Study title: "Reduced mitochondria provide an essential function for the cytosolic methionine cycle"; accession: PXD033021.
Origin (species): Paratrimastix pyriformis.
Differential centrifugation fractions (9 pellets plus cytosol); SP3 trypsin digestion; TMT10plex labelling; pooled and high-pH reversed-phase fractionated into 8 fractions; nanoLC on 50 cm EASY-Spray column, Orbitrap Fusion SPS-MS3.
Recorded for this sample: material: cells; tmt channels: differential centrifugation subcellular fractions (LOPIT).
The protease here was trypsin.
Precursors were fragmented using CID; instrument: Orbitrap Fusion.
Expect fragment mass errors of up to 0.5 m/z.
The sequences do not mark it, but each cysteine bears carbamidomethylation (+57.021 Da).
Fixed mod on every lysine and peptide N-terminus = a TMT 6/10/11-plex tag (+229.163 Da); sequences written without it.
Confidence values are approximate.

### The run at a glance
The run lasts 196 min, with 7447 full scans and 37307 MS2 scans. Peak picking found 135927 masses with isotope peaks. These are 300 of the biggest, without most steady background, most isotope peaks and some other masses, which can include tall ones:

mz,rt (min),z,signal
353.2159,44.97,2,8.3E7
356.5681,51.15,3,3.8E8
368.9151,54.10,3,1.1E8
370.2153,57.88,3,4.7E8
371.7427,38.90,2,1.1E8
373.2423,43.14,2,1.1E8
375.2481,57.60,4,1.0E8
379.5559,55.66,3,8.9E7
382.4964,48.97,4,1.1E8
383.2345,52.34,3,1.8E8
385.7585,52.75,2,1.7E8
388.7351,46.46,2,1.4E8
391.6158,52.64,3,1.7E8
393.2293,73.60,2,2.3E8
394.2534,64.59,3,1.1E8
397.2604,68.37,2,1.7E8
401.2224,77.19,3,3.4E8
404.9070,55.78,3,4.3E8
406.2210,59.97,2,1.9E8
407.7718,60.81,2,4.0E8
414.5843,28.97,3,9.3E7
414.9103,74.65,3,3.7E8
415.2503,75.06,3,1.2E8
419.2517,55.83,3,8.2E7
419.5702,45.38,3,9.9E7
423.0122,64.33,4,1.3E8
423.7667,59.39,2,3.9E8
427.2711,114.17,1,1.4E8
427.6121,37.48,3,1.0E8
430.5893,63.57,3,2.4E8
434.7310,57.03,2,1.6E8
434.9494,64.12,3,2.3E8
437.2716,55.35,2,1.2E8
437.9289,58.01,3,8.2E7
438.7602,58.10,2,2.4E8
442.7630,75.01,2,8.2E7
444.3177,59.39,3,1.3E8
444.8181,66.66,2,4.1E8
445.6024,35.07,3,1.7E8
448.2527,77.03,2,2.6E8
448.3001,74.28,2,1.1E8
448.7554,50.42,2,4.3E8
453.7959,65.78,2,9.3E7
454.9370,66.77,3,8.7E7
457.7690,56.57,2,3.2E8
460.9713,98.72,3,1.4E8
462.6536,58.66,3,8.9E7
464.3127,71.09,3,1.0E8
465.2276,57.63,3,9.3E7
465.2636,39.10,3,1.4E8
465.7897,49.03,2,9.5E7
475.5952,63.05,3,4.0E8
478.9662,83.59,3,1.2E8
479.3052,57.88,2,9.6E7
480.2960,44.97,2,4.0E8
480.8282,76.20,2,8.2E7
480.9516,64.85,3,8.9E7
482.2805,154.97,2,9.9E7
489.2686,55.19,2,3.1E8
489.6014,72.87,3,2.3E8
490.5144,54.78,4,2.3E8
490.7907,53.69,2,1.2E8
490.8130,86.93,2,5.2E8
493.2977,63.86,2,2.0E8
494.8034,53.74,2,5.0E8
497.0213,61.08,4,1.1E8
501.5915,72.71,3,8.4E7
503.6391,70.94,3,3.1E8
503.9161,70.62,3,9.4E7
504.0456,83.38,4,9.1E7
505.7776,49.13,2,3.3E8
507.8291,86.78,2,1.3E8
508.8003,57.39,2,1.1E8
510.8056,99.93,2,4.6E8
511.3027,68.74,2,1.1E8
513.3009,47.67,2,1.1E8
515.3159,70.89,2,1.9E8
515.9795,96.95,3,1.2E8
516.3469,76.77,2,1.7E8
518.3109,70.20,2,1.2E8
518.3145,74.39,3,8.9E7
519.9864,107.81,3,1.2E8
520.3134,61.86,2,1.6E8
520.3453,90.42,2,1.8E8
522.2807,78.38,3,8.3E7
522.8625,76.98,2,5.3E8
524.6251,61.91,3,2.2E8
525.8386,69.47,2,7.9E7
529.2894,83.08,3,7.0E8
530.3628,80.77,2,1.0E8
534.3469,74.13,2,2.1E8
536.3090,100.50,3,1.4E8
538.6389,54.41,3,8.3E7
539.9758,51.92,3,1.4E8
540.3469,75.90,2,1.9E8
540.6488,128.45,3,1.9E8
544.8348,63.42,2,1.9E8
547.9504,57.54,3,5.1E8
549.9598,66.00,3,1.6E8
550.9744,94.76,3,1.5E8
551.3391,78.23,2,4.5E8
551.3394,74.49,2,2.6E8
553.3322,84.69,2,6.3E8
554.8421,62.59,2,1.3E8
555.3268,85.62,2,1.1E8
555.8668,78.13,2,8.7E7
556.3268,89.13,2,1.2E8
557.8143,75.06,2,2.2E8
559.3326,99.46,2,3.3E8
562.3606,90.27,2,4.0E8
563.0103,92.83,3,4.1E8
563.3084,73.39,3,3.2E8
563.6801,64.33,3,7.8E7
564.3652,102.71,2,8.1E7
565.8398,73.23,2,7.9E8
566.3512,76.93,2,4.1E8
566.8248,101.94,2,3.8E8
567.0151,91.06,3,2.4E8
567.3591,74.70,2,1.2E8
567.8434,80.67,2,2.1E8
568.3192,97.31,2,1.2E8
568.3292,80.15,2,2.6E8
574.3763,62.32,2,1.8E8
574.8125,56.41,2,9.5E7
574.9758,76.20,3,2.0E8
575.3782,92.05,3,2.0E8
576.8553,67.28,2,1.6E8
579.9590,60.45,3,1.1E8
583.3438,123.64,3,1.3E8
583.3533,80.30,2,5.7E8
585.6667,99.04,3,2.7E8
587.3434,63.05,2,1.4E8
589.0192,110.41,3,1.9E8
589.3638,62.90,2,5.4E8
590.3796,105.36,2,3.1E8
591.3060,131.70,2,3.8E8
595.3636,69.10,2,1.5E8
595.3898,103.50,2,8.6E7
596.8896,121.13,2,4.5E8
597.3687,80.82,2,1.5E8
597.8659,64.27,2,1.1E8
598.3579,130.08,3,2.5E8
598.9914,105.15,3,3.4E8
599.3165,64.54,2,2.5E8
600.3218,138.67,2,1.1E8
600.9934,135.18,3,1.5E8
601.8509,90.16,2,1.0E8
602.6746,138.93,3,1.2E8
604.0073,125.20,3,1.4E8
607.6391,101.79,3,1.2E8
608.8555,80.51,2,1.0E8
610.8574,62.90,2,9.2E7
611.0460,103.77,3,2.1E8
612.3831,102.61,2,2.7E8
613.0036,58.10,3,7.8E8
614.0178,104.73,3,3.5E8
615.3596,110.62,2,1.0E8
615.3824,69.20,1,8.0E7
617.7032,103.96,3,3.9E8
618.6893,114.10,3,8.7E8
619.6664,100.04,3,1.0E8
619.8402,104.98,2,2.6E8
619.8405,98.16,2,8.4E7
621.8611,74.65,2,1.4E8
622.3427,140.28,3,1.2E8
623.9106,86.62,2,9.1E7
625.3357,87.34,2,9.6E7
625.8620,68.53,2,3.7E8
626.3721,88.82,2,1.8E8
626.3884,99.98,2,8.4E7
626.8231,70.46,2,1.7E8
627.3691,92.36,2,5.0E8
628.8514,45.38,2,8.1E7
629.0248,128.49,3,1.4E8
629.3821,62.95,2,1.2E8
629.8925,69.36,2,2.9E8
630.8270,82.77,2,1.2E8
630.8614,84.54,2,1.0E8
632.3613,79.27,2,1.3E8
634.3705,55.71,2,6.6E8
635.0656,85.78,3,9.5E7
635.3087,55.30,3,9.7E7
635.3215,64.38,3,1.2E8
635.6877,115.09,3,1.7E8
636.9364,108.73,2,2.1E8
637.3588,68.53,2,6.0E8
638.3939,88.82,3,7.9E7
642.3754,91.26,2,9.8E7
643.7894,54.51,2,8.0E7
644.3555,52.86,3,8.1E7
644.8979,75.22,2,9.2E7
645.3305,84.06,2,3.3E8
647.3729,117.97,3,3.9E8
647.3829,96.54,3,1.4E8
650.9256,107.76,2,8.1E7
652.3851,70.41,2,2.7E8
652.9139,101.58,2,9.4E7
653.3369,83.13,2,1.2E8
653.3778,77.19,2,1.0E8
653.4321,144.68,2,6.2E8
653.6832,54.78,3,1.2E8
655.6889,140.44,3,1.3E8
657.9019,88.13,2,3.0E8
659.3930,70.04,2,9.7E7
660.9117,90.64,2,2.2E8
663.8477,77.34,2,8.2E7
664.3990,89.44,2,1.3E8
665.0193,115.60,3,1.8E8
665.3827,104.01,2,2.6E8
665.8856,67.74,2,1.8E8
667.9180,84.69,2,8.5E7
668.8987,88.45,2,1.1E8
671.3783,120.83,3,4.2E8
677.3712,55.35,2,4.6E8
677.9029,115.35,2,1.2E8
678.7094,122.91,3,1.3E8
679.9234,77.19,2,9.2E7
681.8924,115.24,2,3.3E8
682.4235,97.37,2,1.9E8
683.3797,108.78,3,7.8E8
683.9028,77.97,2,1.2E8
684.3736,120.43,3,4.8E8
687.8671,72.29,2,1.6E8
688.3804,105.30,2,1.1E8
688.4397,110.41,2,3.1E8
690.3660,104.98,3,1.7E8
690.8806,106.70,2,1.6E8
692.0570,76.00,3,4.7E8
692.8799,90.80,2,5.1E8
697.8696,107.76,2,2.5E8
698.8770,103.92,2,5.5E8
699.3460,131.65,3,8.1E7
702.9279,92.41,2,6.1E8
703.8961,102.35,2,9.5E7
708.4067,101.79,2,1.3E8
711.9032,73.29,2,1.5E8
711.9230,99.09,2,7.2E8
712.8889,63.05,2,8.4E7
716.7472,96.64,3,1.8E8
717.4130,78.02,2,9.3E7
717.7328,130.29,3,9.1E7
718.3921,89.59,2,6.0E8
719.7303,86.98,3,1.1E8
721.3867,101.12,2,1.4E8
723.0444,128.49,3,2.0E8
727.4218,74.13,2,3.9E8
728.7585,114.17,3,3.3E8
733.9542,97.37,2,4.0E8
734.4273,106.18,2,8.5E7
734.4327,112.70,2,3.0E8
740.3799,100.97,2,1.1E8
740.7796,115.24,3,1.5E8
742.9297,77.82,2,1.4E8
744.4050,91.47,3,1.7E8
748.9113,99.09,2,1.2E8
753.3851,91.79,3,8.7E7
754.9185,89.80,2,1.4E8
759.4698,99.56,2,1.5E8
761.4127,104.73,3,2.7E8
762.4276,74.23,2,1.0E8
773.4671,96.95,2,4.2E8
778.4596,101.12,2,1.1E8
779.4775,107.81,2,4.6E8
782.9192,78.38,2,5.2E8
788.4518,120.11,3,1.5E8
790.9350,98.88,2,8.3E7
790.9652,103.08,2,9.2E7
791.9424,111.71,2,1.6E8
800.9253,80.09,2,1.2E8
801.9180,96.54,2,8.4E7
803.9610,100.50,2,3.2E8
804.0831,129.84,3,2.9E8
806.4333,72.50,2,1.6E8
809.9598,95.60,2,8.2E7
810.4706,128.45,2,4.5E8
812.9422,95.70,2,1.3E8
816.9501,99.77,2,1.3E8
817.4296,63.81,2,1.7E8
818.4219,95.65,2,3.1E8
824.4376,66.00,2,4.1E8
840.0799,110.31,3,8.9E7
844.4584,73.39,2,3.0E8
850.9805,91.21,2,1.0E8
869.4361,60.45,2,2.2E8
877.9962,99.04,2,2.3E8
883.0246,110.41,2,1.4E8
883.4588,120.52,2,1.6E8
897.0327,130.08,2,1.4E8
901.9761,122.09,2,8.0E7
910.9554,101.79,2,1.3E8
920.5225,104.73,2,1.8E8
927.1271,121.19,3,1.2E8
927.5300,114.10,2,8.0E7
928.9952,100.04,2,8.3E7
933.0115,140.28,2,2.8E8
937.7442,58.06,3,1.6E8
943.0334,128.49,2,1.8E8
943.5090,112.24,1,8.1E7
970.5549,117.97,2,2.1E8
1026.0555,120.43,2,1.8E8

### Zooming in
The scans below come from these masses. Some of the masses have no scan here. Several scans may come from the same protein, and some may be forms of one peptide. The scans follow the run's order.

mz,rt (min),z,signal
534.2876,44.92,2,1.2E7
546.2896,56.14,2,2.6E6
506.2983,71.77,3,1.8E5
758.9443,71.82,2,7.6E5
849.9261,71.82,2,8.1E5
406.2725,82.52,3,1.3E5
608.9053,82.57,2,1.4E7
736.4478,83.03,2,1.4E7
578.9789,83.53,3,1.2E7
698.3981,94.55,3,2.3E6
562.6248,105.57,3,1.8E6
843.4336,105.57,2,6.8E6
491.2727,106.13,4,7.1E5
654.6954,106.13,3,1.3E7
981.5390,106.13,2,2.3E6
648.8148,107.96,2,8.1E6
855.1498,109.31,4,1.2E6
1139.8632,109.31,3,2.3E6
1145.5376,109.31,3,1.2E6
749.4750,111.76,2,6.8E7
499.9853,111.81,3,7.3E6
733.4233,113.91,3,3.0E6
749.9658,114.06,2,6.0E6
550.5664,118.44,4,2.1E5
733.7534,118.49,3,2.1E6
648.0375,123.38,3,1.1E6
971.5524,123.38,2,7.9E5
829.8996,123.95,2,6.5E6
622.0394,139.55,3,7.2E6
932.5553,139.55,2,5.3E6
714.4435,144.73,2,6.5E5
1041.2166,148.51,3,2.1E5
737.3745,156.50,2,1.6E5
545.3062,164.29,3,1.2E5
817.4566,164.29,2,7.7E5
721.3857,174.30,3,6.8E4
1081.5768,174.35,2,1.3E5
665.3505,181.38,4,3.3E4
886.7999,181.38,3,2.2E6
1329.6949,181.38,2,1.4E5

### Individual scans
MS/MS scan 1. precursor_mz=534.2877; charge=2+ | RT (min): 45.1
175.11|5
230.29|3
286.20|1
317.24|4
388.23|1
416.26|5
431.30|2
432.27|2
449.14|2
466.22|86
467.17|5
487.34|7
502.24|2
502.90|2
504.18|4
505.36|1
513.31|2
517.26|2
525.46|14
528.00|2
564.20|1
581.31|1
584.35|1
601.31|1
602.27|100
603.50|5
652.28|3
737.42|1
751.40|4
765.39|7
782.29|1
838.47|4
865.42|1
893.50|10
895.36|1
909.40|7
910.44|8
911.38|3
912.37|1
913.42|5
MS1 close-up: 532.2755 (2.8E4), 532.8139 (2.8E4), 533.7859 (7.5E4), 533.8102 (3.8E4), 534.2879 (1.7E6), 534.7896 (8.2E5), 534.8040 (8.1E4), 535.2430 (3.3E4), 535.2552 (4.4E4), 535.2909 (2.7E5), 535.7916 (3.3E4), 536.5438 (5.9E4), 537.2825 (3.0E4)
What it could be:
  SVADYQR (prob. 0.99)
From: Plant auxin-responsive GH3 (PAPYR_1799, A0ABQ8UTE5)
Peak assignments: 175.11 (y1); 317.24 (b1); 388.23 (a2); 416.26 (b2); 449.14 (y3-NH3); 466.22 (y3); 467.17 (y3 13C); 487.34 (b3); 525.46 (p-H2O 2+); 584.35 (b4-H2O); 602.27 (b4); 652.28 (y5); 751.40 (y6); 765.39 (b5); 893.50 (b6)

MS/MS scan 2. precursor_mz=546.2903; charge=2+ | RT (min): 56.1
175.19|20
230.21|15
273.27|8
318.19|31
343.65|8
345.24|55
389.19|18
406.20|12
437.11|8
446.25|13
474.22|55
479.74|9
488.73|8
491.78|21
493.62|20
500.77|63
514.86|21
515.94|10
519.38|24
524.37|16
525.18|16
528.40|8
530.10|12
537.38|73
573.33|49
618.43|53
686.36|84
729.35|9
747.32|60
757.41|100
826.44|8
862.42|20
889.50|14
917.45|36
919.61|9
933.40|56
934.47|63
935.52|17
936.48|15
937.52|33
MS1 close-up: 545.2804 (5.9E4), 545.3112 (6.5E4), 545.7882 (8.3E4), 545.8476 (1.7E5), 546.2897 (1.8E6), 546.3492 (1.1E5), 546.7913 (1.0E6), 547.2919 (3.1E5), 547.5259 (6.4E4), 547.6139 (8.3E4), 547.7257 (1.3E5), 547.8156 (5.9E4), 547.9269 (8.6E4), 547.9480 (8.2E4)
What it could be:
  DEVLACR (prob. 0.99)
From: Plant auxin-responsive GH3 (PAPYR_1799, A0ABQ8UTE5)
Peak assignments: 175.19 (y1); 343.65 (b4 2+); 345.24 (b1); 389.19 (y3-NH3); 406.20 (y3); 446.25 (a2); 474.22 (b2); 519.38 (y4); 537.38 (p-H2O 2+); 573.33 (b3); 618.43 (y5); 686.36 (b4); 729.35 (y6-H2O); 747.32 (y6); 757.41 (b5); 889.50 (a6); 917.45 (b6)

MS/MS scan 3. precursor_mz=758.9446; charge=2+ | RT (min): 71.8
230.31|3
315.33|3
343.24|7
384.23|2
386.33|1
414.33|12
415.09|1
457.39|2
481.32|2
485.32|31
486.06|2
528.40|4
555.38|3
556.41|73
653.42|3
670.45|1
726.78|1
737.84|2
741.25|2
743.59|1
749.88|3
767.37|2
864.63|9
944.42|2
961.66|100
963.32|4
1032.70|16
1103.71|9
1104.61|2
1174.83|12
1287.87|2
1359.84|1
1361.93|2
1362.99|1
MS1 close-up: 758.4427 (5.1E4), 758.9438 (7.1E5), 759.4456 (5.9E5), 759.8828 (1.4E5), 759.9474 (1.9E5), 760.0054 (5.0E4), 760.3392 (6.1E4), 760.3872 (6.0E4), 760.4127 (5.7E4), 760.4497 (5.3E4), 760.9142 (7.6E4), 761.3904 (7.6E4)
What it could be:
  LAAAPPPPAAAGGAR (prob. 0.99)
From: Condensin-2 complex subunit H2 (PAPYR_10962, A0ABQ8U6N2)
Peak assignments: 315.33 (a1); 414.33 (b2); 457.39 (a3); 485.32 (b3); 528.40 (a4); 555.38 (y7-H2O); 556.41 (b4); 749.88 (p-H2O 2+); 864.63 (y10); 961.66 (y11); 1032.70 (y12); 1103.71 (y13); 1104.61 (y13 13C); 1174.83 (y14)

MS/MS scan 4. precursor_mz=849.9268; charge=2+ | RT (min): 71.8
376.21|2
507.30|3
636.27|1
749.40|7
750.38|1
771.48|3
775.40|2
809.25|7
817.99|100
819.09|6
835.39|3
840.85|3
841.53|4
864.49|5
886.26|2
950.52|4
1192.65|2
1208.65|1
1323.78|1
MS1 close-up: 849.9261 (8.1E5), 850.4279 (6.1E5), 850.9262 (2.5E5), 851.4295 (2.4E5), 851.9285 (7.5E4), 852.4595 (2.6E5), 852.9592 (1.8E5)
What it could be:
  NM(ox)QTDDLEMK (prob. 0.99)
From: Adaptor protein complex 1/2 (AP-1/2) (PAPYR_2423, A0ABQ8UQC8)
Peak assignments: 376.21 (y1); 507.30 (y2); 636.27 (y3); 749.40 (y4); 750.38 (y4 13C); 835.39 (b5); 840.85 (p-H2O 2+); 864.49 (y5); 950.52 (b6); 1192.65 (b8); 1208.65 (y8)

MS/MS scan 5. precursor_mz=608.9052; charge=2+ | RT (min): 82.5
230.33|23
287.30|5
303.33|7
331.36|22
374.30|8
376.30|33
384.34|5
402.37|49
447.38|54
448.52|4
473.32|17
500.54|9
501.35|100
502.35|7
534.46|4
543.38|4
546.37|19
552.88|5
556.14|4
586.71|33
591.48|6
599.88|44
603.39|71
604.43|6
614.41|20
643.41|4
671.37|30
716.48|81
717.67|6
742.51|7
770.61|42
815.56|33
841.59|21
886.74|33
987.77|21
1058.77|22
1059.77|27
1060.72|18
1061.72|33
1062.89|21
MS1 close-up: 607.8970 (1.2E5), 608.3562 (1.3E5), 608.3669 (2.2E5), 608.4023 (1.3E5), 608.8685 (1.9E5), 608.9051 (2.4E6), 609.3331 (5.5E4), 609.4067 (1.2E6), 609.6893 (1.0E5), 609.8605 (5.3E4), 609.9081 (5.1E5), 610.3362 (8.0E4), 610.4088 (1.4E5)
What it could be:
  TAVLGVAK (prob. 0.99)
From: Adaptor protein complex 1/2 (AP-1/2) (PAPYR_2423, A0ABQ8UQC8)
Peak assignments: 303.33 (a1); 331.36 (b1); 374.30 (a2); 376.30 (y1); 384.34 (b2-H2O); 402.37 (b2); 447.38 (y2); 448.52 (y2 13C); 473.32 (a3); 501.35 (b3); 502.35 (b3 13C); 546.37 (y3); 599.88 (p-H2O 2+); 603.39 (y4); 604.43 (y4 13C); 614.41 (b4); 643.41 (a5); 671.37 (b5); 716.48 (y5); 717.67 (y5 13C); 742.51 (a6); 770.61 (b6); 815.56 (y6); 841.59 (b7); 886.74 (y7)

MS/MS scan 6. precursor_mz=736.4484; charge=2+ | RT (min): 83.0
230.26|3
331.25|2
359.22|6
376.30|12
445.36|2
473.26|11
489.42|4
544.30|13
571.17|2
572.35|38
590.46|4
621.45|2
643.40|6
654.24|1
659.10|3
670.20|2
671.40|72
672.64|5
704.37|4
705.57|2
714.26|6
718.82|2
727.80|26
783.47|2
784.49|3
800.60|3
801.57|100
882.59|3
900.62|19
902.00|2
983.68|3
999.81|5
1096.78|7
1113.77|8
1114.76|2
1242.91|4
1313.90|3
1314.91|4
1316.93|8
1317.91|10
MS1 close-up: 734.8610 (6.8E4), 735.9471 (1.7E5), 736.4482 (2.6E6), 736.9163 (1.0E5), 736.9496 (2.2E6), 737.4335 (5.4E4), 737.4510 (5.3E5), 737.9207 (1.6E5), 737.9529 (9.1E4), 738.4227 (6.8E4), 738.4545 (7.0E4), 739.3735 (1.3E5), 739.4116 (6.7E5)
What it could be:
  ENVVPNTLK (prob. 0.99)
From: 40S ribosomal protein S10 (PAPYR_6032, A0ABQ8UG20)
Peak assignments: 331.25 (a1); 359.22 (b1); 376.30 (y1); 445.36 (a2); 473.26 (b2); 489.42 (y2); 544.30 (a3); 572.35 (b3); 590.46 (y3); 643.40 (a4); 671.40 (b4); 704.37 (y4); 727.80 (p-H2O 2+); 784.49 (y5-NH3); 801.57 (y5); 900.62 (y6); 983.68 (b7); 999.81 (y7); 1113.77 (y8); 1114.76 (y8 13C)

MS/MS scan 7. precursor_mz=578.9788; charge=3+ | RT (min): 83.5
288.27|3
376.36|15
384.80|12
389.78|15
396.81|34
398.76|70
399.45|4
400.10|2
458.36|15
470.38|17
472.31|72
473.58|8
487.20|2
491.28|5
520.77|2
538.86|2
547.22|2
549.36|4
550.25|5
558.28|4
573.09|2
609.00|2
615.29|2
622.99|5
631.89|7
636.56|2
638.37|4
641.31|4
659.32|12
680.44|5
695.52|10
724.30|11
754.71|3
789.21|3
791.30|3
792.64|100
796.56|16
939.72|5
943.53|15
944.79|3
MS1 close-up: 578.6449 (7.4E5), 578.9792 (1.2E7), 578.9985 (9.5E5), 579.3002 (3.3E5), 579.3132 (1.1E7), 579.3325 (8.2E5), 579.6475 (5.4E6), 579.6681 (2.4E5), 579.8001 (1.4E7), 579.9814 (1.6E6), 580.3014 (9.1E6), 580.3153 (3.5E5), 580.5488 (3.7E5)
What it could be:
  AGEATHFPGFDK (prob. 0.99)
From: Plant auxin-responsive GH3 (PAPYR_1799, A0ABQ8UTE5)
Peak assignments: 376.36 (y1); 389.78 (b6-H2O 2+); 396.81 (y5 2+); 398.76 (b6 2+); 470.38 (y6 2+); 472.31 (b7 2+); 487.20 (b3); 491.28 (y2); 538.86 (y7 2+); 549.36 (b9 2+); 558.28 (b4); 622.99 (b10 2+); 638.37 (y3); 659.32 (b5); 695.52 (y4); 792.64 (y5); 796.56 (b6); 939.72 (y6); 943.53 (b7)

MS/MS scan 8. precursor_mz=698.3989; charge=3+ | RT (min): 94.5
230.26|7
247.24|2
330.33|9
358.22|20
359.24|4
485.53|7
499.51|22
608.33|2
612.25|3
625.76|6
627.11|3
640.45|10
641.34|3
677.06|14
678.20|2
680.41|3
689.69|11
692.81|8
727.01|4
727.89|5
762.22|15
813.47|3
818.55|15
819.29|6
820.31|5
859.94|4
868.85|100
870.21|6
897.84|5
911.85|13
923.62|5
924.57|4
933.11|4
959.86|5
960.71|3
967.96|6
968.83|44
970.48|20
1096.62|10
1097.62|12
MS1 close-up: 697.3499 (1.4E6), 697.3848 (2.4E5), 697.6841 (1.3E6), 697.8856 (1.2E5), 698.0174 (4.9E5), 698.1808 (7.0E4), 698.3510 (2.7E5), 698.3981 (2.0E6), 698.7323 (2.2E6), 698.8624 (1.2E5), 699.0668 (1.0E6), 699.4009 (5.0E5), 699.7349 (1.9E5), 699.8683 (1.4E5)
What it could be:
  QPGQKPWGNAIWPR (prob. 0.99)
From: Plant auxin-responsive GH3 (PAPYR_1799, A0ABQ8UTE5)
Peak assignments: 330.33 (a1); 358.22 (b1); 359.24 (b1 13C); 485.53 (y10 3+); 499.51 (b5 2+); 640.45 (b4); 641.34 (b4 13C); 692.81 (p-H2O 3+); 762.22 (b10 2+); 813.47 (y7); 818.55 (b11 2+); 868.85 (y13 2+); 911.85 (b12 2+); 1096.62 (y9)

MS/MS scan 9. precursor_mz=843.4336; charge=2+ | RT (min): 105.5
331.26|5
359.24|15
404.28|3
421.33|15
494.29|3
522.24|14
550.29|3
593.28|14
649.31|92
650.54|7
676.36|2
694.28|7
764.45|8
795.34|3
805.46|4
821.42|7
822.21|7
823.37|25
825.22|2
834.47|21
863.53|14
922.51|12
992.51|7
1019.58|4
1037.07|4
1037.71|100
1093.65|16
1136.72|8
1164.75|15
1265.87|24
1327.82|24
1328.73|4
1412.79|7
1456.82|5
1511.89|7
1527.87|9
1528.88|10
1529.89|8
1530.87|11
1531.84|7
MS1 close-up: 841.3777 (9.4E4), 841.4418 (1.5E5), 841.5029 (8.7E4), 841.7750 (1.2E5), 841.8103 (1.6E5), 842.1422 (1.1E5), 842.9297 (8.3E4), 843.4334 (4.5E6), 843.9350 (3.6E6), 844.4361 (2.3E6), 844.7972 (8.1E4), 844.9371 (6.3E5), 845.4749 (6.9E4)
What it could be:
  EYATEVDVEFVR (prob. 0.99)
From: Adaptor protein complex 1/2 (AP-1/2) (PAPYR_2423, A0ABQ8UQC8)
Peak assignments: 331.26 (a1); 359.24 (b1); 404.28 (y3-NH3); 421.33 (y3); 494.29 (a2); 522.24 (b2); 550.29 (y4); 593.28 (b3); 649.31 (y5); 676.36 (b4-H2O); 694.28 (b4); 764.45 (y6); 795.34 (a5); 805.46 (b5-H2O); 823.37 (b5); 834.47 (p-H2O 2+); 863.53 (y7); 922.51 (b6); 992.51 (y8); 1019.58 (b7-H2O); 1037.71 (b7); 1093.65 (y9); 1136.72 (b8); 1164.75 (y10); 1265.87 (b9); 1327.82 (y11); 1328.73 (y11 13C); 1412.79 (b10); 1511.89 (b11)

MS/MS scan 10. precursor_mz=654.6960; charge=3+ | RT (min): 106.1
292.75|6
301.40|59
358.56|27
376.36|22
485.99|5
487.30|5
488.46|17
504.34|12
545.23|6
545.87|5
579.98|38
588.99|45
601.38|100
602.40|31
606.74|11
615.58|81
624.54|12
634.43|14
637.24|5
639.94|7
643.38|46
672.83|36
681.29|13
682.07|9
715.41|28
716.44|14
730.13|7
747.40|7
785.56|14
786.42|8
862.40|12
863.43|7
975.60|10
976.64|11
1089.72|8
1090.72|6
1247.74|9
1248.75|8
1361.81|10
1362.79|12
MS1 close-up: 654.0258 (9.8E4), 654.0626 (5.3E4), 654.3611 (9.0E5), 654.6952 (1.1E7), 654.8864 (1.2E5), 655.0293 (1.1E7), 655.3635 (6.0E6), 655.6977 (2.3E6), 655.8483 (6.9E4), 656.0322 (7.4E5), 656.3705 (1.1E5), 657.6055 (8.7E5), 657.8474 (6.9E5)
What it could be:
  EFQLDLNSANPQK (prob. 0.99)
From: Adaptor protein complex 1/2 (AP-1/2) (PAPYR_2423, A0ABQ8UQC8)
Peak assignments: 301.40 (y3 2+); 358.56 (y4 2+); 376.36 (y1); 487.30 (y2-NH3); 488.46 (b6 2+); 504.34 (y2); 545.23 (b7 2+); 579.98 (b8-H2O 2+); 588.99 (b8 2+); 601.38 (y3); 602.40 (y3 13C); 615.58 (b9-H2O 2+); 624.54 (b9 2+); 634.43 (b3); 681.29 (b10 2+); 715.41 (y4); 716.44 (y4 13C); 730.13 (b11 2+); 747.40 (b4); 862.40 (b5); 863.43 (b5 13C); 975.60 (b6); 1089.72 (b7); 1090.72 (b7 13C); 1247.74 (b9); 1248.75 (b9 13C); 1361.81 (b10)

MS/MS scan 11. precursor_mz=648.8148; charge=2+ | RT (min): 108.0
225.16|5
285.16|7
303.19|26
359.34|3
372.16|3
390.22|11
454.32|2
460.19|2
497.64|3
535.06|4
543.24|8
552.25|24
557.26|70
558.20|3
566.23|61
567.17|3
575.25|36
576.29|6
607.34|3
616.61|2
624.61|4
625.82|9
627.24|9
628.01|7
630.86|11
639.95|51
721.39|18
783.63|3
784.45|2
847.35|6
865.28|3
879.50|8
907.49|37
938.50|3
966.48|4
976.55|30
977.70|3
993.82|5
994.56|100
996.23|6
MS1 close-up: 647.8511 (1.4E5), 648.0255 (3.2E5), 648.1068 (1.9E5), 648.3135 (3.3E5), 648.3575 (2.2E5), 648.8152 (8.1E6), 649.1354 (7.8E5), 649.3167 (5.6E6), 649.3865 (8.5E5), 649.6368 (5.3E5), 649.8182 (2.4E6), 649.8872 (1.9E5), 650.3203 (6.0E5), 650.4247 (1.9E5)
What it could be:
  ETFNWSHF (prob. 0.99)
From: 40S ribosomal protein S10 (PAPYR_6032, A0ABQ8UG20)
Peak assignments: 285.16 (y2-H2O); 303.19 (y2); 359.34 (b1); 372.16 (y3-H2O); 390.22 (y3); 460.19 (b2); 566.23 (b7 2+); 607.34 (b3); 639.95 (p-H2O 2+); 721.39 (b4); 879.50 (a5); 907.49 (b5); 938.50 (y7); 966.48 (a6); 976.55 (b6-H2O); 977.70 (b6-H2O 13C); 994.56 (b6)

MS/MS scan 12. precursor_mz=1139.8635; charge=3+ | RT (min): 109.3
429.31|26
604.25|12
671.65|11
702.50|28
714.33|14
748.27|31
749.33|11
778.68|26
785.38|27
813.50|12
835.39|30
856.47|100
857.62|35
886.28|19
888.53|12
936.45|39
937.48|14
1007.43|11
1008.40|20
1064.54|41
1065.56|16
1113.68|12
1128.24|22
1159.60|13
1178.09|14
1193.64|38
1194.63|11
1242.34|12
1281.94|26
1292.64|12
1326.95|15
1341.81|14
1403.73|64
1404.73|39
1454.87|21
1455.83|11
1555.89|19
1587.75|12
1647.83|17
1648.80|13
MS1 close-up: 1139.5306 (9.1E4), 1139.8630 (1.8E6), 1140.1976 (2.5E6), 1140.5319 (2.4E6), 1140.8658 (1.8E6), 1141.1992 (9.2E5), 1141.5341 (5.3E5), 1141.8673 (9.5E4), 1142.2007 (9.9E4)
What it could be:
  AQPGMAAPQMELTSGADEPIEGATSGSGDDAAR (prob. 0.99)
From: Adaptor protein complex 1/2 (AP-1/2) (PAPYR_2423, A0ABQ8UQC8)
Peak assignments: 429.31 (b2); 604.25 (y6); 671.65 (b11 2+); 702.50 (y15 2+); 714.33 (b5); 748.27 (y8); 749.33 (y8 13C); 778.68 (b13 2+); 785.38 (b6); 835.39 (y9); 856.47 (b7); 857.62 (b7 13C); 886.28 (b16 2+); 888.53 (y19 2+); 936.45 (y10); 937.48 (y10 13C); 1007.43 (y11); 1008.40 (b18 2+); 1064.54 (y12); 1065.56 (y12 13C); 1193.64 (y13); 1281.94 (y26 2+); 1326.95 (b25-H2O 2+); 1341.81 (b11); 1403.73 (y15); 1404.73 (y15 13C); 1454.87 (b12); 1455.83 (b12 13C); 1555.89 (b13); 1647.83 (y17); 1648.80 (y17 13C)

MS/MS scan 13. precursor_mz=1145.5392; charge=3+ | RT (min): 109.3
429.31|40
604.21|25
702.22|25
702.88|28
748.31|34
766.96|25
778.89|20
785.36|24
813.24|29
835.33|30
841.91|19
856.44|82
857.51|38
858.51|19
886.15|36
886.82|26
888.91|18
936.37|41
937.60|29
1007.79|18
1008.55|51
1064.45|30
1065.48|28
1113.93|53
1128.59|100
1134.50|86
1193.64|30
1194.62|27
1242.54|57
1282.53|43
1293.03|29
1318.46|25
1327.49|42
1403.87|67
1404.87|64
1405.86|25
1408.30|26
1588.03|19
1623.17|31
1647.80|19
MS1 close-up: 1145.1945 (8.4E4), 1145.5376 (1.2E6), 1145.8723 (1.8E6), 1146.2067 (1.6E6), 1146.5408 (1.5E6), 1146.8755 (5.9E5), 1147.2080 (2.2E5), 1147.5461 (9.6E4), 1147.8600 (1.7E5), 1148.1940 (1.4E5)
What it could be:
  AQPGMAAPQM(ox)ELTSGADEPIEGATSGSGDDAAR selected as M+1 (prob. 0.90)
From: Adaptor protein complex 1/2 (AP-1/2) (PAPYR_2423, A0ABQ8UQC8)
Peak assignments: 429.31 (b2); 604.21 (y6); 702.22 (y15 2+); 748.31 (y8); 766.96 (y16 2+); 785.36 (b6); 835.33 (y9); 856.44 (b7); 857.51 (b7 13C); 936.37 (y10); 1064.45 (y12); 1193.64 (y13); 1194.62 (y13 13C); 1647.80 (y17)

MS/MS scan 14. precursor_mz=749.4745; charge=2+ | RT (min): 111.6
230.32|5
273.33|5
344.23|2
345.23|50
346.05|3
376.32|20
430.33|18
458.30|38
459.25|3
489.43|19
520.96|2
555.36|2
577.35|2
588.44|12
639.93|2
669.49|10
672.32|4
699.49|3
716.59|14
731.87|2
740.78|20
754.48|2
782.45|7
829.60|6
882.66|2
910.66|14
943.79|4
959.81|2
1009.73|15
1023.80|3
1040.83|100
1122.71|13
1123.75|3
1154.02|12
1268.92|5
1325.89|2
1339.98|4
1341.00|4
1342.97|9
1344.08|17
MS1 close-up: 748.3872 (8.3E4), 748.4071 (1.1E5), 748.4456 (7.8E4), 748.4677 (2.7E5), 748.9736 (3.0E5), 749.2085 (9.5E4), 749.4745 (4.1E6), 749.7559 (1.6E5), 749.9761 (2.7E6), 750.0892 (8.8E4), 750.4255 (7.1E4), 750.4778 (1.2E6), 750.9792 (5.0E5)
What it could be:
  DIPNLQVIK (prob. 0.99)
From: 40S ribosomal protein S10 (PAPYR_6032, A0ABQ8UG20)
Peak assignments: 345.23 (b1); 376.32 (y1); 430.33 (a2); 458.30 (b2); 459.25 (b2 13C); 489.43 (y2); 520.96 (y7 2+); 555.36 (b3); 577.35 (y8 2+); 588.44 (y3); 669.49 (b4); 699.49 (y4-NH3); 716.59 (y4); 740.78 (p-H2O 2+); 754.48 (a5); 782.45 (b5); 829.60 (y5); 910.66 (b6); 943.79 (y6); 1009.73 (b7); 1023.80 (y7-NH3); 1040.83 (y7); 1122.71 (b8); 1123.75 (b8 13C)

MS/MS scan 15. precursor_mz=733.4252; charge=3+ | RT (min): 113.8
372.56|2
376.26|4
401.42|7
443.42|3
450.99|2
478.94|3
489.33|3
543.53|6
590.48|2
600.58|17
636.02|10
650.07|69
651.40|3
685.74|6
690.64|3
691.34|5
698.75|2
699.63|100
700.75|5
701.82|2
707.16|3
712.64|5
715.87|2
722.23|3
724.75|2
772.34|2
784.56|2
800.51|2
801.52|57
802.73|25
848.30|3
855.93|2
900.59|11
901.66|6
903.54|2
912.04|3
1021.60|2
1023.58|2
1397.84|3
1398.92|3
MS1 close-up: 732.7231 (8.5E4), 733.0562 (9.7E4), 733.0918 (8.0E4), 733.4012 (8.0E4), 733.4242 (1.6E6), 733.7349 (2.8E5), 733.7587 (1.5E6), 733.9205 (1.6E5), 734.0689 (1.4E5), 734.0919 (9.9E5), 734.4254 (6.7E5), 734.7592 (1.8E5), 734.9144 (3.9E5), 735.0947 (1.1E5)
Compared with scan 6, this peptide measures about 726.37 Da heavier. Recurring here: scan 6's y1, y2, y3, y5 and y6. Shifted by that mass: that scan's b4 to 1397.84 (b10 here).
What it could be:
  EYLHLAENVVPNTLK (prob. 0.99)
From: 40S ribosomal protein S10 (PAPYR_6032, A0ABQ8UG20)
Peak assignments: 376.26 (y1); 401.42 (y5 2+); 443.42 (b5 2+); 450.99 (y6 2+); 478.94 (b6 2+); 489.33 (y2); 543.53 (b7 2+); 590.48 (y3); 600.58 (b8 2+); 650.07 (b9 2+); 699.63 (b10 2+); 772.34 (b4); 784.56 (y5-NH3); 801.52 (y5); 855.93 (b13 2+); 900.59 (y6); 901.66 (y6 13C); 1397.84 (b10); 1398.92 (b10 13C)

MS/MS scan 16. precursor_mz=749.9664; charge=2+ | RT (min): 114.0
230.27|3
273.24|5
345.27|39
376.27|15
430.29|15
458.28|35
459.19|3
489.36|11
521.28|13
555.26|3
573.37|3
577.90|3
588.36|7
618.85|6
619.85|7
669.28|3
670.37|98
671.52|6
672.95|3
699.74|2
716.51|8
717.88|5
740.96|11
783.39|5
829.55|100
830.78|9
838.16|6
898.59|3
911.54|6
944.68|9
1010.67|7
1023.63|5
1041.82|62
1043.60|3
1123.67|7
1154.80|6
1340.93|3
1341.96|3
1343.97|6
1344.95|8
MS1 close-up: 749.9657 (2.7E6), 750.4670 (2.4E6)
Compared with scan 14, the neutral mass is about 0.98 Da heavier. Recurring here: that scan's b2, b3, y1, y2, y3, y4, y5 and y7 2+.
What it could be:
  DIPN(deam)LQVIK (prob. 0.99)
From: 40S ribosomal protein S10 (PAPYR_6032, A0ABQ8UG20)
Peak assignments: 345.27 (b1); 376.27 (y1); 430.29 (a2); 458.28 (b2); 459.19 (b2 13C); 489.36 (y2); 521.28 (y7 2+); 555.26 (b3); 577.90 (y8 2+); 588.36 (y3); 670.37 (b4); 671.52 (b4 13C); 716.51 (y4); 740.96 (p-H2O 2+); 783.39 (b5); 829.55 (y5); 911.54 (b6); 944.68 (y6); 1010.67 (b7); 1023.63 (y7-H2O); 1041.82 (y7); 1123.67 (b8); 1154.80 (y8)

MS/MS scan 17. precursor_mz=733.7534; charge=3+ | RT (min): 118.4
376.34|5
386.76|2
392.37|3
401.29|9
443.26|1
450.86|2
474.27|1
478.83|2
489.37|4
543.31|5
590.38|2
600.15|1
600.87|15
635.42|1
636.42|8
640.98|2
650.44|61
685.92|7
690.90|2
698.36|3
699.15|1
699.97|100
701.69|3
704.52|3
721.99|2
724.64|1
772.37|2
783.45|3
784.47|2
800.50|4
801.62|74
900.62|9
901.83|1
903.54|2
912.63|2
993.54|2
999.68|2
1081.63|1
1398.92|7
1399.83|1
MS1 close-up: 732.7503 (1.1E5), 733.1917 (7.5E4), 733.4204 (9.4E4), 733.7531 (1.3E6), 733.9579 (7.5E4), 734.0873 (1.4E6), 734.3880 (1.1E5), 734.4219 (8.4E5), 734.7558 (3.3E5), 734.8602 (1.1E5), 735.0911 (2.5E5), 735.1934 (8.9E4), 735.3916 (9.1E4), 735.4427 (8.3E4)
Relative to scan 15, the neutral mass is about 0.98 Da heavier. Shared peaks include that scan's b10 2+, y1, y2, y3, y5, y5 2+, y6 and y6 2+.
What it could be:
  EYLHLAEN(deam)VVPNTLK (prob. 0.98)
From: 40S ribosomal protein S10 (PAPYR_6032, A0ABQ8UG20)
Peak assignments: 376.34 (y1); 386.76 (b4 2+); 401.29 (y5 2+); 450.86 (y6 2+); 478.83 (b6 2+); 489.37 (y2); 543.31 (b7 2+); 590.38 (y3); 600.87 (b8 2+); 635.42 (b3); 650.44 (b9 2+); 699.97 (b10 2+); 704.52 (y4); 801.62 (y5); 900.62 (y6); 903.54 (b14-H2O 2+); 999.68 (y7); 1398.92 (b10); 1399.83 (b10 13C)

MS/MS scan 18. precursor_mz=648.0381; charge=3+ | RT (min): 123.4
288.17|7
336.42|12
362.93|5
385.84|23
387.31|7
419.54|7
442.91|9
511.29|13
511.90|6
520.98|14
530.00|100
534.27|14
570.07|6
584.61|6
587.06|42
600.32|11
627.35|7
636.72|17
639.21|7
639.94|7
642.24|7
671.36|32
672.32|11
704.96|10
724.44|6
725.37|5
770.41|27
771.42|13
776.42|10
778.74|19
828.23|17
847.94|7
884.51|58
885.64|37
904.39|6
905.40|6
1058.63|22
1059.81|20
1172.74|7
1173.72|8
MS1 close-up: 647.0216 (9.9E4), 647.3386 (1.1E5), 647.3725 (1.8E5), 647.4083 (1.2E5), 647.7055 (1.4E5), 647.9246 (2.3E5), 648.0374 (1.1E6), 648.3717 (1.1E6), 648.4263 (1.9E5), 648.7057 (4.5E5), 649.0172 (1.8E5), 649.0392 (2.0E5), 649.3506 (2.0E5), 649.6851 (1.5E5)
What it could be:
  EIQAVNPGQEIFVIR (prob. 0.99)
From: Adaptor protein complex 1/2 (AP-1/2) (PAPYR_2423, A0ABQ8UQC8)
Peak assignments: 288.17 (y2); 336.42 (b4 2+); 385.84 (b5 2+); 387.31 (y3); 442.91 (b6 2+); 520.98 (y9-H2O 2+); 530.00 (y9 2+); 534.27 (y4); 587.06 (y10 2+); 600.32 (b3); 627.35 (y11-H2O 2+); 636.72 (y11 2+); 642.24 (p-H2O 3+); 671.36 (b4); 672.32 (b4 13C); 704.96 (b11 2+); 770.41 (b5); 771.42 (b5 13C); 776.42 (y6); 778.74 (b12 2+); 828.23 (b13 2+); 884.51 (b6 or b14 2+); 904.39 (y7); 1058.63 (y9); 1172.74 (y10)

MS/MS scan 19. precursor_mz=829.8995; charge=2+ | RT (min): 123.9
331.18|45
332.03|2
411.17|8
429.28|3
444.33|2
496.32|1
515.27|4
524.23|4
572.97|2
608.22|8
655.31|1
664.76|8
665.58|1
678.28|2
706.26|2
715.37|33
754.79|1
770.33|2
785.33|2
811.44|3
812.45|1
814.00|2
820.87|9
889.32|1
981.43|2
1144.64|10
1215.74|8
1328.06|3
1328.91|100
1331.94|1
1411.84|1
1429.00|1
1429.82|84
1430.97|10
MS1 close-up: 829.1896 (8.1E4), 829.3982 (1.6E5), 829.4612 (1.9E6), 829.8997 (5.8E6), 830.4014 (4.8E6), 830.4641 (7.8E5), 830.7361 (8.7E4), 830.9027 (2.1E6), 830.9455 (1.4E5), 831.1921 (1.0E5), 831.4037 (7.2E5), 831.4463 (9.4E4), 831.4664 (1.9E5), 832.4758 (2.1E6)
What it could be:
  YFDDPNYAITPN (prob. 0.99)
From: Plant auxin-responsive GH3 (PAPYR_1799, A0ABQ8UTE5)
Peak assignments: 331.18 (y3); 444.33 (y4); 515.27 (y5); 770.33 (b4); 820.87 (p-H2O 2+); 981.43 (b6); 1144.64 (b7); 1215.74 (b8); 1328.91 (b9); 1429.82 (b10); 1430.97 (b10 13C)

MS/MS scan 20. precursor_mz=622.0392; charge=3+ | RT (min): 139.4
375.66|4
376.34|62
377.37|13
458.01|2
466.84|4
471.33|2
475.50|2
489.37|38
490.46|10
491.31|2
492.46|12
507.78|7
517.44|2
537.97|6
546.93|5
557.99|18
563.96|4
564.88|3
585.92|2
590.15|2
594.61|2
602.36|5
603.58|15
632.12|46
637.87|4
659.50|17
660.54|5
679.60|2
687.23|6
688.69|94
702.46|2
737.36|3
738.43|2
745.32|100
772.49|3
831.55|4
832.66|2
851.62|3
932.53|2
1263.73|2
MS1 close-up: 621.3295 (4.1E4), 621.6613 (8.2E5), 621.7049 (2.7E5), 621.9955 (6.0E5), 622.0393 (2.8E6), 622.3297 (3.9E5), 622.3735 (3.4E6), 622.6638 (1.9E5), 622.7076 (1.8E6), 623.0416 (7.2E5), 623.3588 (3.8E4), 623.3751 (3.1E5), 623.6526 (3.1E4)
What it could be:
  VYPLETCLGLLK (prob. 0.99)
From: Adaptor protein complex 1/2 (AP-1/2) (PAPYR_2423, A0ABQ8UQC8)
Peak assignments: 376.34 (y1); 377.37 (y1 13C); 489.37 (y2); 490.46 (y2 13C); 492.46 (b2); 537.97 (b7-H2O 2+); 546.93 (b7 2+); 602.36 (y3); 603.58 (b8 2+); 632.12 (b9 2+); 659.50 (y4); 660.54 (y4 13C); 679.60 (b10-H2O 2+); 687.23 (y10 2+); 688.69 (b10 2+); 702.46 (b4); 745.32 (b11 2+); 772.49 (y5); 831.55 (b5); 832.66 (b5 13C)

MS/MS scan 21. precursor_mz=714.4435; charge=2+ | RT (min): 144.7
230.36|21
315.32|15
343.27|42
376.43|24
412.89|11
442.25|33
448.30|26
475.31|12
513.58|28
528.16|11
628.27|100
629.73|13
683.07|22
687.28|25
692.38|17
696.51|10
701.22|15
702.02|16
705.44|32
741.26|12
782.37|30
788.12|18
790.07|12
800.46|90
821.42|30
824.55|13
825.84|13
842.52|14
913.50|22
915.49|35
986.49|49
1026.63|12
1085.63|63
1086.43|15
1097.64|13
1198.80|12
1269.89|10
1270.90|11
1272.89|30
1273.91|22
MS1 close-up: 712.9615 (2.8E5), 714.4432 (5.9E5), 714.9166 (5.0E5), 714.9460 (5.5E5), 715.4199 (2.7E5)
What it could be:
  LVADLTALAVGR (prob. 0.99)
From: Condensin-2 complex subunit H2 (PAPYR_10962, A0ABQ8U6N2)
Peak assignments: 315.32 (a1); 343.27 (b1); 442.25 (b2); 628.27 (b4); 687.28 (y7); 705.44 (p-H2O 2+); 800.46 (y8); 824.55 (b6-H2O); 842.52 (b6); 913.50 (b7); 915.49 (y9); 986.49 (y10); 1026.63 (b8); 1085.63 (y11); 1086.43 (y11 13C); 1097.64 (b9)

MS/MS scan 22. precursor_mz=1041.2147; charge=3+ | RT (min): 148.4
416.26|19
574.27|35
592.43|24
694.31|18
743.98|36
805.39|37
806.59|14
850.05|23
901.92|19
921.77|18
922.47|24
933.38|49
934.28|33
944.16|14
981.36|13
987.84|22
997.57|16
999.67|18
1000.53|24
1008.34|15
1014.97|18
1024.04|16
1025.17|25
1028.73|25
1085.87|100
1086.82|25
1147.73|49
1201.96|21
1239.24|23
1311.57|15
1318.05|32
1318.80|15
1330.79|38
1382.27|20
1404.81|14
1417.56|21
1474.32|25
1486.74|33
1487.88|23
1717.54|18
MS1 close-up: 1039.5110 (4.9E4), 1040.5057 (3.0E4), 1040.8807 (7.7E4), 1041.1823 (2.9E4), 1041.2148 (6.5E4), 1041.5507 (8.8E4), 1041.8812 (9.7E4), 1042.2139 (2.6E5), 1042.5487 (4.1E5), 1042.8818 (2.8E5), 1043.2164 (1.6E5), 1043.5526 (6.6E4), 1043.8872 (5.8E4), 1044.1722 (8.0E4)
What it could be:
  GLCVLNLTTEGVTESGITIQCASAGALR selected as M+1 (prob. 0.90)
From: Plant auxin-responsive GH3 (PAPYR_1799, A0ABQ8UTE5)
Peak assignments: 416.26 (y4); 574.27 (y6); 743.98 (b12 2+); 805.39 (y8); 806.59 (y8 13C); 850.05 (b14-H2O 2+); 933.38 (y9); 934.28 (y9 13C); 987.84 (b17 2+); 999.67 (b7); 1085.87 (b19-H2O 2+); 1147.73 (y11); 1318.05 (b23 2+); 1330.79 (b10); 1404.81 (y14); 1417.56 (b26 2+ or y27 2+); 1486.74 (b12); 1487.88 (b12 13C)

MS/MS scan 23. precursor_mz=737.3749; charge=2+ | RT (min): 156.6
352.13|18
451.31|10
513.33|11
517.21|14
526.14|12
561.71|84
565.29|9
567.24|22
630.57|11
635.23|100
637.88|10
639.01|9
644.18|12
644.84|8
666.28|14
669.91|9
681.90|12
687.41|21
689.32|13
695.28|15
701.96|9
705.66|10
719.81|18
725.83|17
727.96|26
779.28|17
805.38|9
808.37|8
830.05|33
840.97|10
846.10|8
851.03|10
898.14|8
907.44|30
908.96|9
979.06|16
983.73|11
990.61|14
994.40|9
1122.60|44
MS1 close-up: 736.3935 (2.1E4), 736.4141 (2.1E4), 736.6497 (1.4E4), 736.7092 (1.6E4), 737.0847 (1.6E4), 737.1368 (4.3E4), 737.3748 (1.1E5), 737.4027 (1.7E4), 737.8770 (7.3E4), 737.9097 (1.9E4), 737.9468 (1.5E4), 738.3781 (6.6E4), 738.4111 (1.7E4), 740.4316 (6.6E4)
What it could be:
  CYLLQSGAFW (prob. 0.99)
From: Plant auxin-responsive GH3 (PAPYR_1799, A0ABQ8UTE5)
Peak assignments: 352.13 (y2); 567.24 (y5); 666.28 (b3); 695.28 (y6); 779.28 (b4); 808.37 (y7); 907.44 (b5); 994.40 (b6); 1122.60 (b8)

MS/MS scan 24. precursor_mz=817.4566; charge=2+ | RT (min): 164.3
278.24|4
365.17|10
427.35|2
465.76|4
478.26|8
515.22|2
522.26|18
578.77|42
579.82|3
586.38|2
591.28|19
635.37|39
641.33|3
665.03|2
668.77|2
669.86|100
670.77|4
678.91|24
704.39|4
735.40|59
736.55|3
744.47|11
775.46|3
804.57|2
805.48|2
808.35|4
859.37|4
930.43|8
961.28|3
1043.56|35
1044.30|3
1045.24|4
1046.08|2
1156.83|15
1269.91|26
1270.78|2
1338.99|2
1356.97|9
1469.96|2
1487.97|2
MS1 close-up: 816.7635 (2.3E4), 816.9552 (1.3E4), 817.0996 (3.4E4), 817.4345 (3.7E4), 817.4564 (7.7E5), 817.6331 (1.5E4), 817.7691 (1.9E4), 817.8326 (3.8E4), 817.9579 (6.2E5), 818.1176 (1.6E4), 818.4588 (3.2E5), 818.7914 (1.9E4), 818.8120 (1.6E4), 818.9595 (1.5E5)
What it could be:
  TLAADSAAILLSMQ (prob. 0.99)
From: Adaptor protein complex 1/2 (AP-1/2) (PAPYR_2423, A0ABQ8UQC8)
Peak assignments: 278.24 (y2); 365.17 (y3); 478.26 (y4); 586.38 (b4); 591.28 (y5); 704.39 (y6); 775.46 (y7); 808.35 (p-H2O 2+); 859.37 (b7); 930.43 (b8); 1043.56 (b9); 1156.83 (b10); 1269.91 (b11); 1270.78 (b11 13C); 1356.97 (b12); 1469.96 (b13-H2O); 1487.97 (b13)

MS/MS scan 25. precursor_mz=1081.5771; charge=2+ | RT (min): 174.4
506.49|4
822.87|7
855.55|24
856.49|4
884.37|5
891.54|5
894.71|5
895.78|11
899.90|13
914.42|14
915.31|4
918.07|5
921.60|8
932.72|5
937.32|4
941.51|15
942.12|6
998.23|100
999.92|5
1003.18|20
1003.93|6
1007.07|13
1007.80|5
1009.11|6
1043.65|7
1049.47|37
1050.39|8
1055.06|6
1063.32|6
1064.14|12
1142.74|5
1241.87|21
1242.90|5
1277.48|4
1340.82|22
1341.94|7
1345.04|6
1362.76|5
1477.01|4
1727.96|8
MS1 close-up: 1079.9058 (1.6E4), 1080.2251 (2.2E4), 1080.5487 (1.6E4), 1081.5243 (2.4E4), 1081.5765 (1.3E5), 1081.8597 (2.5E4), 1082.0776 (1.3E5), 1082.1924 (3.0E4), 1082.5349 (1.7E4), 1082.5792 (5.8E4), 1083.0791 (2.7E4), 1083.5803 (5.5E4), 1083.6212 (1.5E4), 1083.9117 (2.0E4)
What it could be:
  TLLGDANPMVVSNSVATLM (prob. 0.90)
From: Adaptor protein complex 1/2 (AP-1/2) (PAPYR_2423, A0ABQ8UQC8)
Peak assignments: 914.42 (b7); 915.31 (b7 13C); 921.60 (y9); 1142.74 (b9); 1241.87 (b10); 1242.90 (b10 13C); 1340.82 (b11); 1341.94 (b11 13C); 1362.76 (y13); 1727.96 (b15)

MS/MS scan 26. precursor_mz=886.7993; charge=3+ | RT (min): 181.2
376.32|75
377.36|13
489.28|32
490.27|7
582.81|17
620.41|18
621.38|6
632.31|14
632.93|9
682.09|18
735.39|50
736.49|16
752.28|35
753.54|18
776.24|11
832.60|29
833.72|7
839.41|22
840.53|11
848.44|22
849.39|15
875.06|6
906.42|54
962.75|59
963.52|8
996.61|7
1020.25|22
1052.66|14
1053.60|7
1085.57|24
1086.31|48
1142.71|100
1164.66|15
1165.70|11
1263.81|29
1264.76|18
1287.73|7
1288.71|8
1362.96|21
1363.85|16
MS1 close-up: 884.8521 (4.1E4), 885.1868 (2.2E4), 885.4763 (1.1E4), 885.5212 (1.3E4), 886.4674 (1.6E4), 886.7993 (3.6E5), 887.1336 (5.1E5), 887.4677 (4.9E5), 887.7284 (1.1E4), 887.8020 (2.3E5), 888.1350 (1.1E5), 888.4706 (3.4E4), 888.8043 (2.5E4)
What it could be:
  MYDISPDLVVDEGFIDMLK (prob. 0.99)
From: Adaptor protein complex 1/2 (AP-1/2) (PAPYR_2423, A0ABQ8UQC8)
Peak assignments: 376.32 (y1); 377.36 (y1 13C); 489.28 (y2); 490.27 (y2 13C); 620.41 (y3); 632.31 (b9 2+); 682.09 (b10 2+); 735.39 (y4); 736.49 (y4 13C); 752.28 (b4); 832.60 (b13 2+); 839.41 (b5); 840.53 (b5 13C); 848.44 (y5); 849.39 (y5 13C); 906.42 (b14 2+); 962.75 (b15 2+); 1020.25 (b16 2+); 1052.66 (y7); 1053.60 (y7 13C); 1085.57 (b17 2+); 1164.66 (b8 or y8-NH3); 1263.81 (b9); 1264.76 (b9 13C); 1362.96 (b10); 1363.85 (b10 13C)

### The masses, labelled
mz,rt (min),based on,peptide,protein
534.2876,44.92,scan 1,SVADYQR,Plant auxin-responsive GH3 (A0ABQ8UTE5)
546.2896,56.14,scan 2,DEVLACR,Plant auxin-responsive GH3 (A0ABQ8UTE5)
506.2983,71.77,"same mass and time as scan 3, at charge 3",LAAAPPPPAAAGGAR,Condensin-2 complex subunit H2 (A0ABQ8U6N2)
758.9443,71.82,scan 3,LAAAPPPPAAAGGAR,Condensin-2 complex subunit H2 (A0ABQ8U6N2)
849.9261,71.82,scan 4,NM(ox)QTDDLEMK,Adaptor protein complex 1/2 (AP-1/2) (A0ABQ8UQC8)
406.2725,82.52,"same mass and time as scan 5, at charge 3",TAVLGVAK,Adaptor protein complex 1/2 (AP-1/2) (A0ABQ8UQC8)
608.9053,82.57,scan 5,TAVLGVAK,Adaptor protein complex 1/2 (AP-1/2) (A0ABQ8UQC8)
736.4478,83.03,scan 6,ENVVPNTLK,40S ribosomal protein S10 (A0ABQ8UG20)
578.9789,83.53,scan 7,AGEATHFPGFDK,Plant auxin-responsive GH3 (A0ABQ8UTE5)
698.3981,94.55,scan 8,QPGQKPWGNAIWPR,Plant auxin-responsive GH3 (A0ABQ8UTE5)
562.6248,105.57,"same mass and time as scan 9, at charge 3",EYATEVDVEFVR,Adaptor protein complex 1/2 (AP-1/2) (A0ABQ8UQC8)
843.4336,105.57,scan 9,EYATEVDVEFVR,Adaptor protein complex 1/2 (AP-1/2) (A0ABQ8UQC8)
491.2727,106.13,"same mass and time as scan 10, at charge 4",EFQLDLNSANPQK,Adaptor protein complex 1/2 (AP-1/2) (A0ABQ8UQC8)
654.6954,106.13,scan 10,EFQLDLNSANPQK,Adaptor protein complex 1/2 (AP-1/2) (A0ABQ8UQC8)
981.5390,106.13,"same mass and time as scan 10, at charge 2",EFQLDLNSANPQK,Adaptor protein complex 1/2 (AP-1/2) (A0ABQ8UQC8)
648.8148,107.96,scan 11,ETFNWSHF,40S ribosomal protein S10 (A0ABQ8UG20)
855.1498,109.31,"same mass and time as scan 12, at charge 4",AQPGMAAPQMELTSGADEPIEGATSGSGDDAAR,Adaptor protein complex 1/2 (AP-1/2) (A0ABQ8UQC8)
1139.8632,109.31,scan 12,AQPGMAAPQMELTSGADEPIEGATSGSGDDAAR,Adaptor protein complex 1/2 (AP-1/2) (A0ABQ8UQC8)
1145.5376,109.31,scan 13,AQPGMAAPQM(ox)ELTSGADEPIEGATSGSGDDAAR selected as M+1,Adaptor protein complex 1/2 (AP-1/2) (A0ABQ8UQC8)
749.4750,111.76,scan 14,DIPNLQVIK,40S ribosomal protein S10 (A0ABQ8UG20)
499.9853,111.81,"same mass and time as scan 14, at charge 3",DIPNLQVIK,40S ribosomal protein S10 (A0ABQ8UG20)
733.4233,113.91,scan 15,EYLHLAENVVPNTLK,40S ribosomal protein S10 (A0ABQ8UG20)
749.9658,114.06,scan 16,DIPN(deam)LQVIK,40S ribosomal protein S10 (A0ABQ8UG20)
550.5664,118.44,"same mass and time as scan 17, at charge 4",EYLHLAEN(deam)VVPNTLK,40S ribosomal protein S10 (A0ABQ8UG20)
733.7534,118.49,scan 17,EYLHLAEN(deam)VVPNTLK,40S ribosomal protein S10 (A0ABQ8UG20)
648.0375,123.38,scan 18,EIQAVNPGQEIFVIR,Adaptor protein complex 1/2 (AP-1/2) (A0ABQ8UQC8)
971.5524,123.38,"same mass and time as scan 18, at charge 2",EIQAVNPGQEIFVIR,Adaptor protein complex 1/2 (AP-1/2) (A0ABQ8UQC8)
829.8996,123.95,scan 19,YFDDPNYAITPN,Plant auxin-responsive GH3 (A0ABQ8UTE5)
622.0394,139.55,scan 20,VYPLETCLGLLK,Adaptor protein complex 1/2 (AP-1/2) (A0ABQ8UQC8)
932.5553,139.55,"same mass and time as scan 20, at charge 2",VYPLETCLGLLK,Adaptor protein complex 1/2 (AP-1/2) (A0ABQ8UQC8)
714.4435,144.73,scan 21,LVADLTALAVGR,Condensin-2 complex subunit H2 (A0ABQ8U6N2)
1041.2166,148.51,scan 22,GLCVLNLTTEGVTESGITIQCASAGALR selected as M+1,Plant auxin-responsive GH3 (A0ABQ8UTE5)
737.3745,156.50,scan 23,CYLLQSGAFW,Plant auxin-responsive GH3 (A0ABQ8UTE5)
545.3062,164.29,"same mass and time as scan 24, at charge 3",TLAADSAAILLSMQ,Adaptor protein complex 1/2 (AP-1/2) (A0ABQ8UQC8)
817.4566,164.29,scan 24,TLAADSAAILLSMQ,Adaptor protein complex 1/2 (AP-1/2) (A0ABQ8UQC8)
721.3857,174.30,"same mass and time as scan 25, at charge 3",TLLGDANPMVVSNSVATLM,Adaptor protein complex 1/2 (AP-1/2) (A0ABQ8UQC8)
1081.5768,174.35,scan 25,TLLGDANPMVVSNSVATLM,Adaptor protein complex 1/2 (AP-1/2) (A0ABQ8UQC8)
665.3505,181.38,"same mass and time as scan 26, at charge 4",MYDISPDLVVDEGFIDMLK,Adaptor protein complex 1/2 (AP-1/2) (A0ABQ8UQC8)
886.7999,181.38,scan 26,MYDISPDLVVDEGFIDMLK,Adaptor protein complex 1/2 (AP-1/2) (A0ABQ8UQC8)
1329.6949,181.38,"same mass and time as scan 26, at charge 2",MYDISPDLVVDEGFIDMLK,Adaptor protein complex 1/2 (AP-1/2) (A0ABQ8UQC8)

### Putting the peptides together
- Scans 1, 2, 7, 8, 19, 22 and 23: 7 peptides of Plant auxin-responsive GH3 (PAPYR_1799, A0ABQ8UTE5). These scans cover residues 75-81, 165-192, 262-273, 308-321, 366-377 and 545-561 of its 628 residues.
- Scans 3 and 21: 2 peptides of Condensin-2 complex subunit H2 (PAPYR_10962, A0ABQ8U6N2). These scans cover residues 287-298 and 527-541 of its 1068 residues.
- Scans 4, 5, 9, 10, 12, 13, 18, 20, 24, 25 and 26: 10 peptides of Adaptor protein complex 1/2 (AP-1/2) (PAPYR_2423, A0ABQ8UQC8). These scans cover residues 18-30, 58-67, 141-201, 360-371, 594-626, 851-862 and 922-935 of its 935 residues.
- Scans 6, 11, 14, 15, 16 and 17: 4 peptides of 40S ribosomal protein S10 (PAPYR_6032, A0ABQ8UG20). These scans cover residues 107-115, 128-135 and 149-163 of its 221 residues.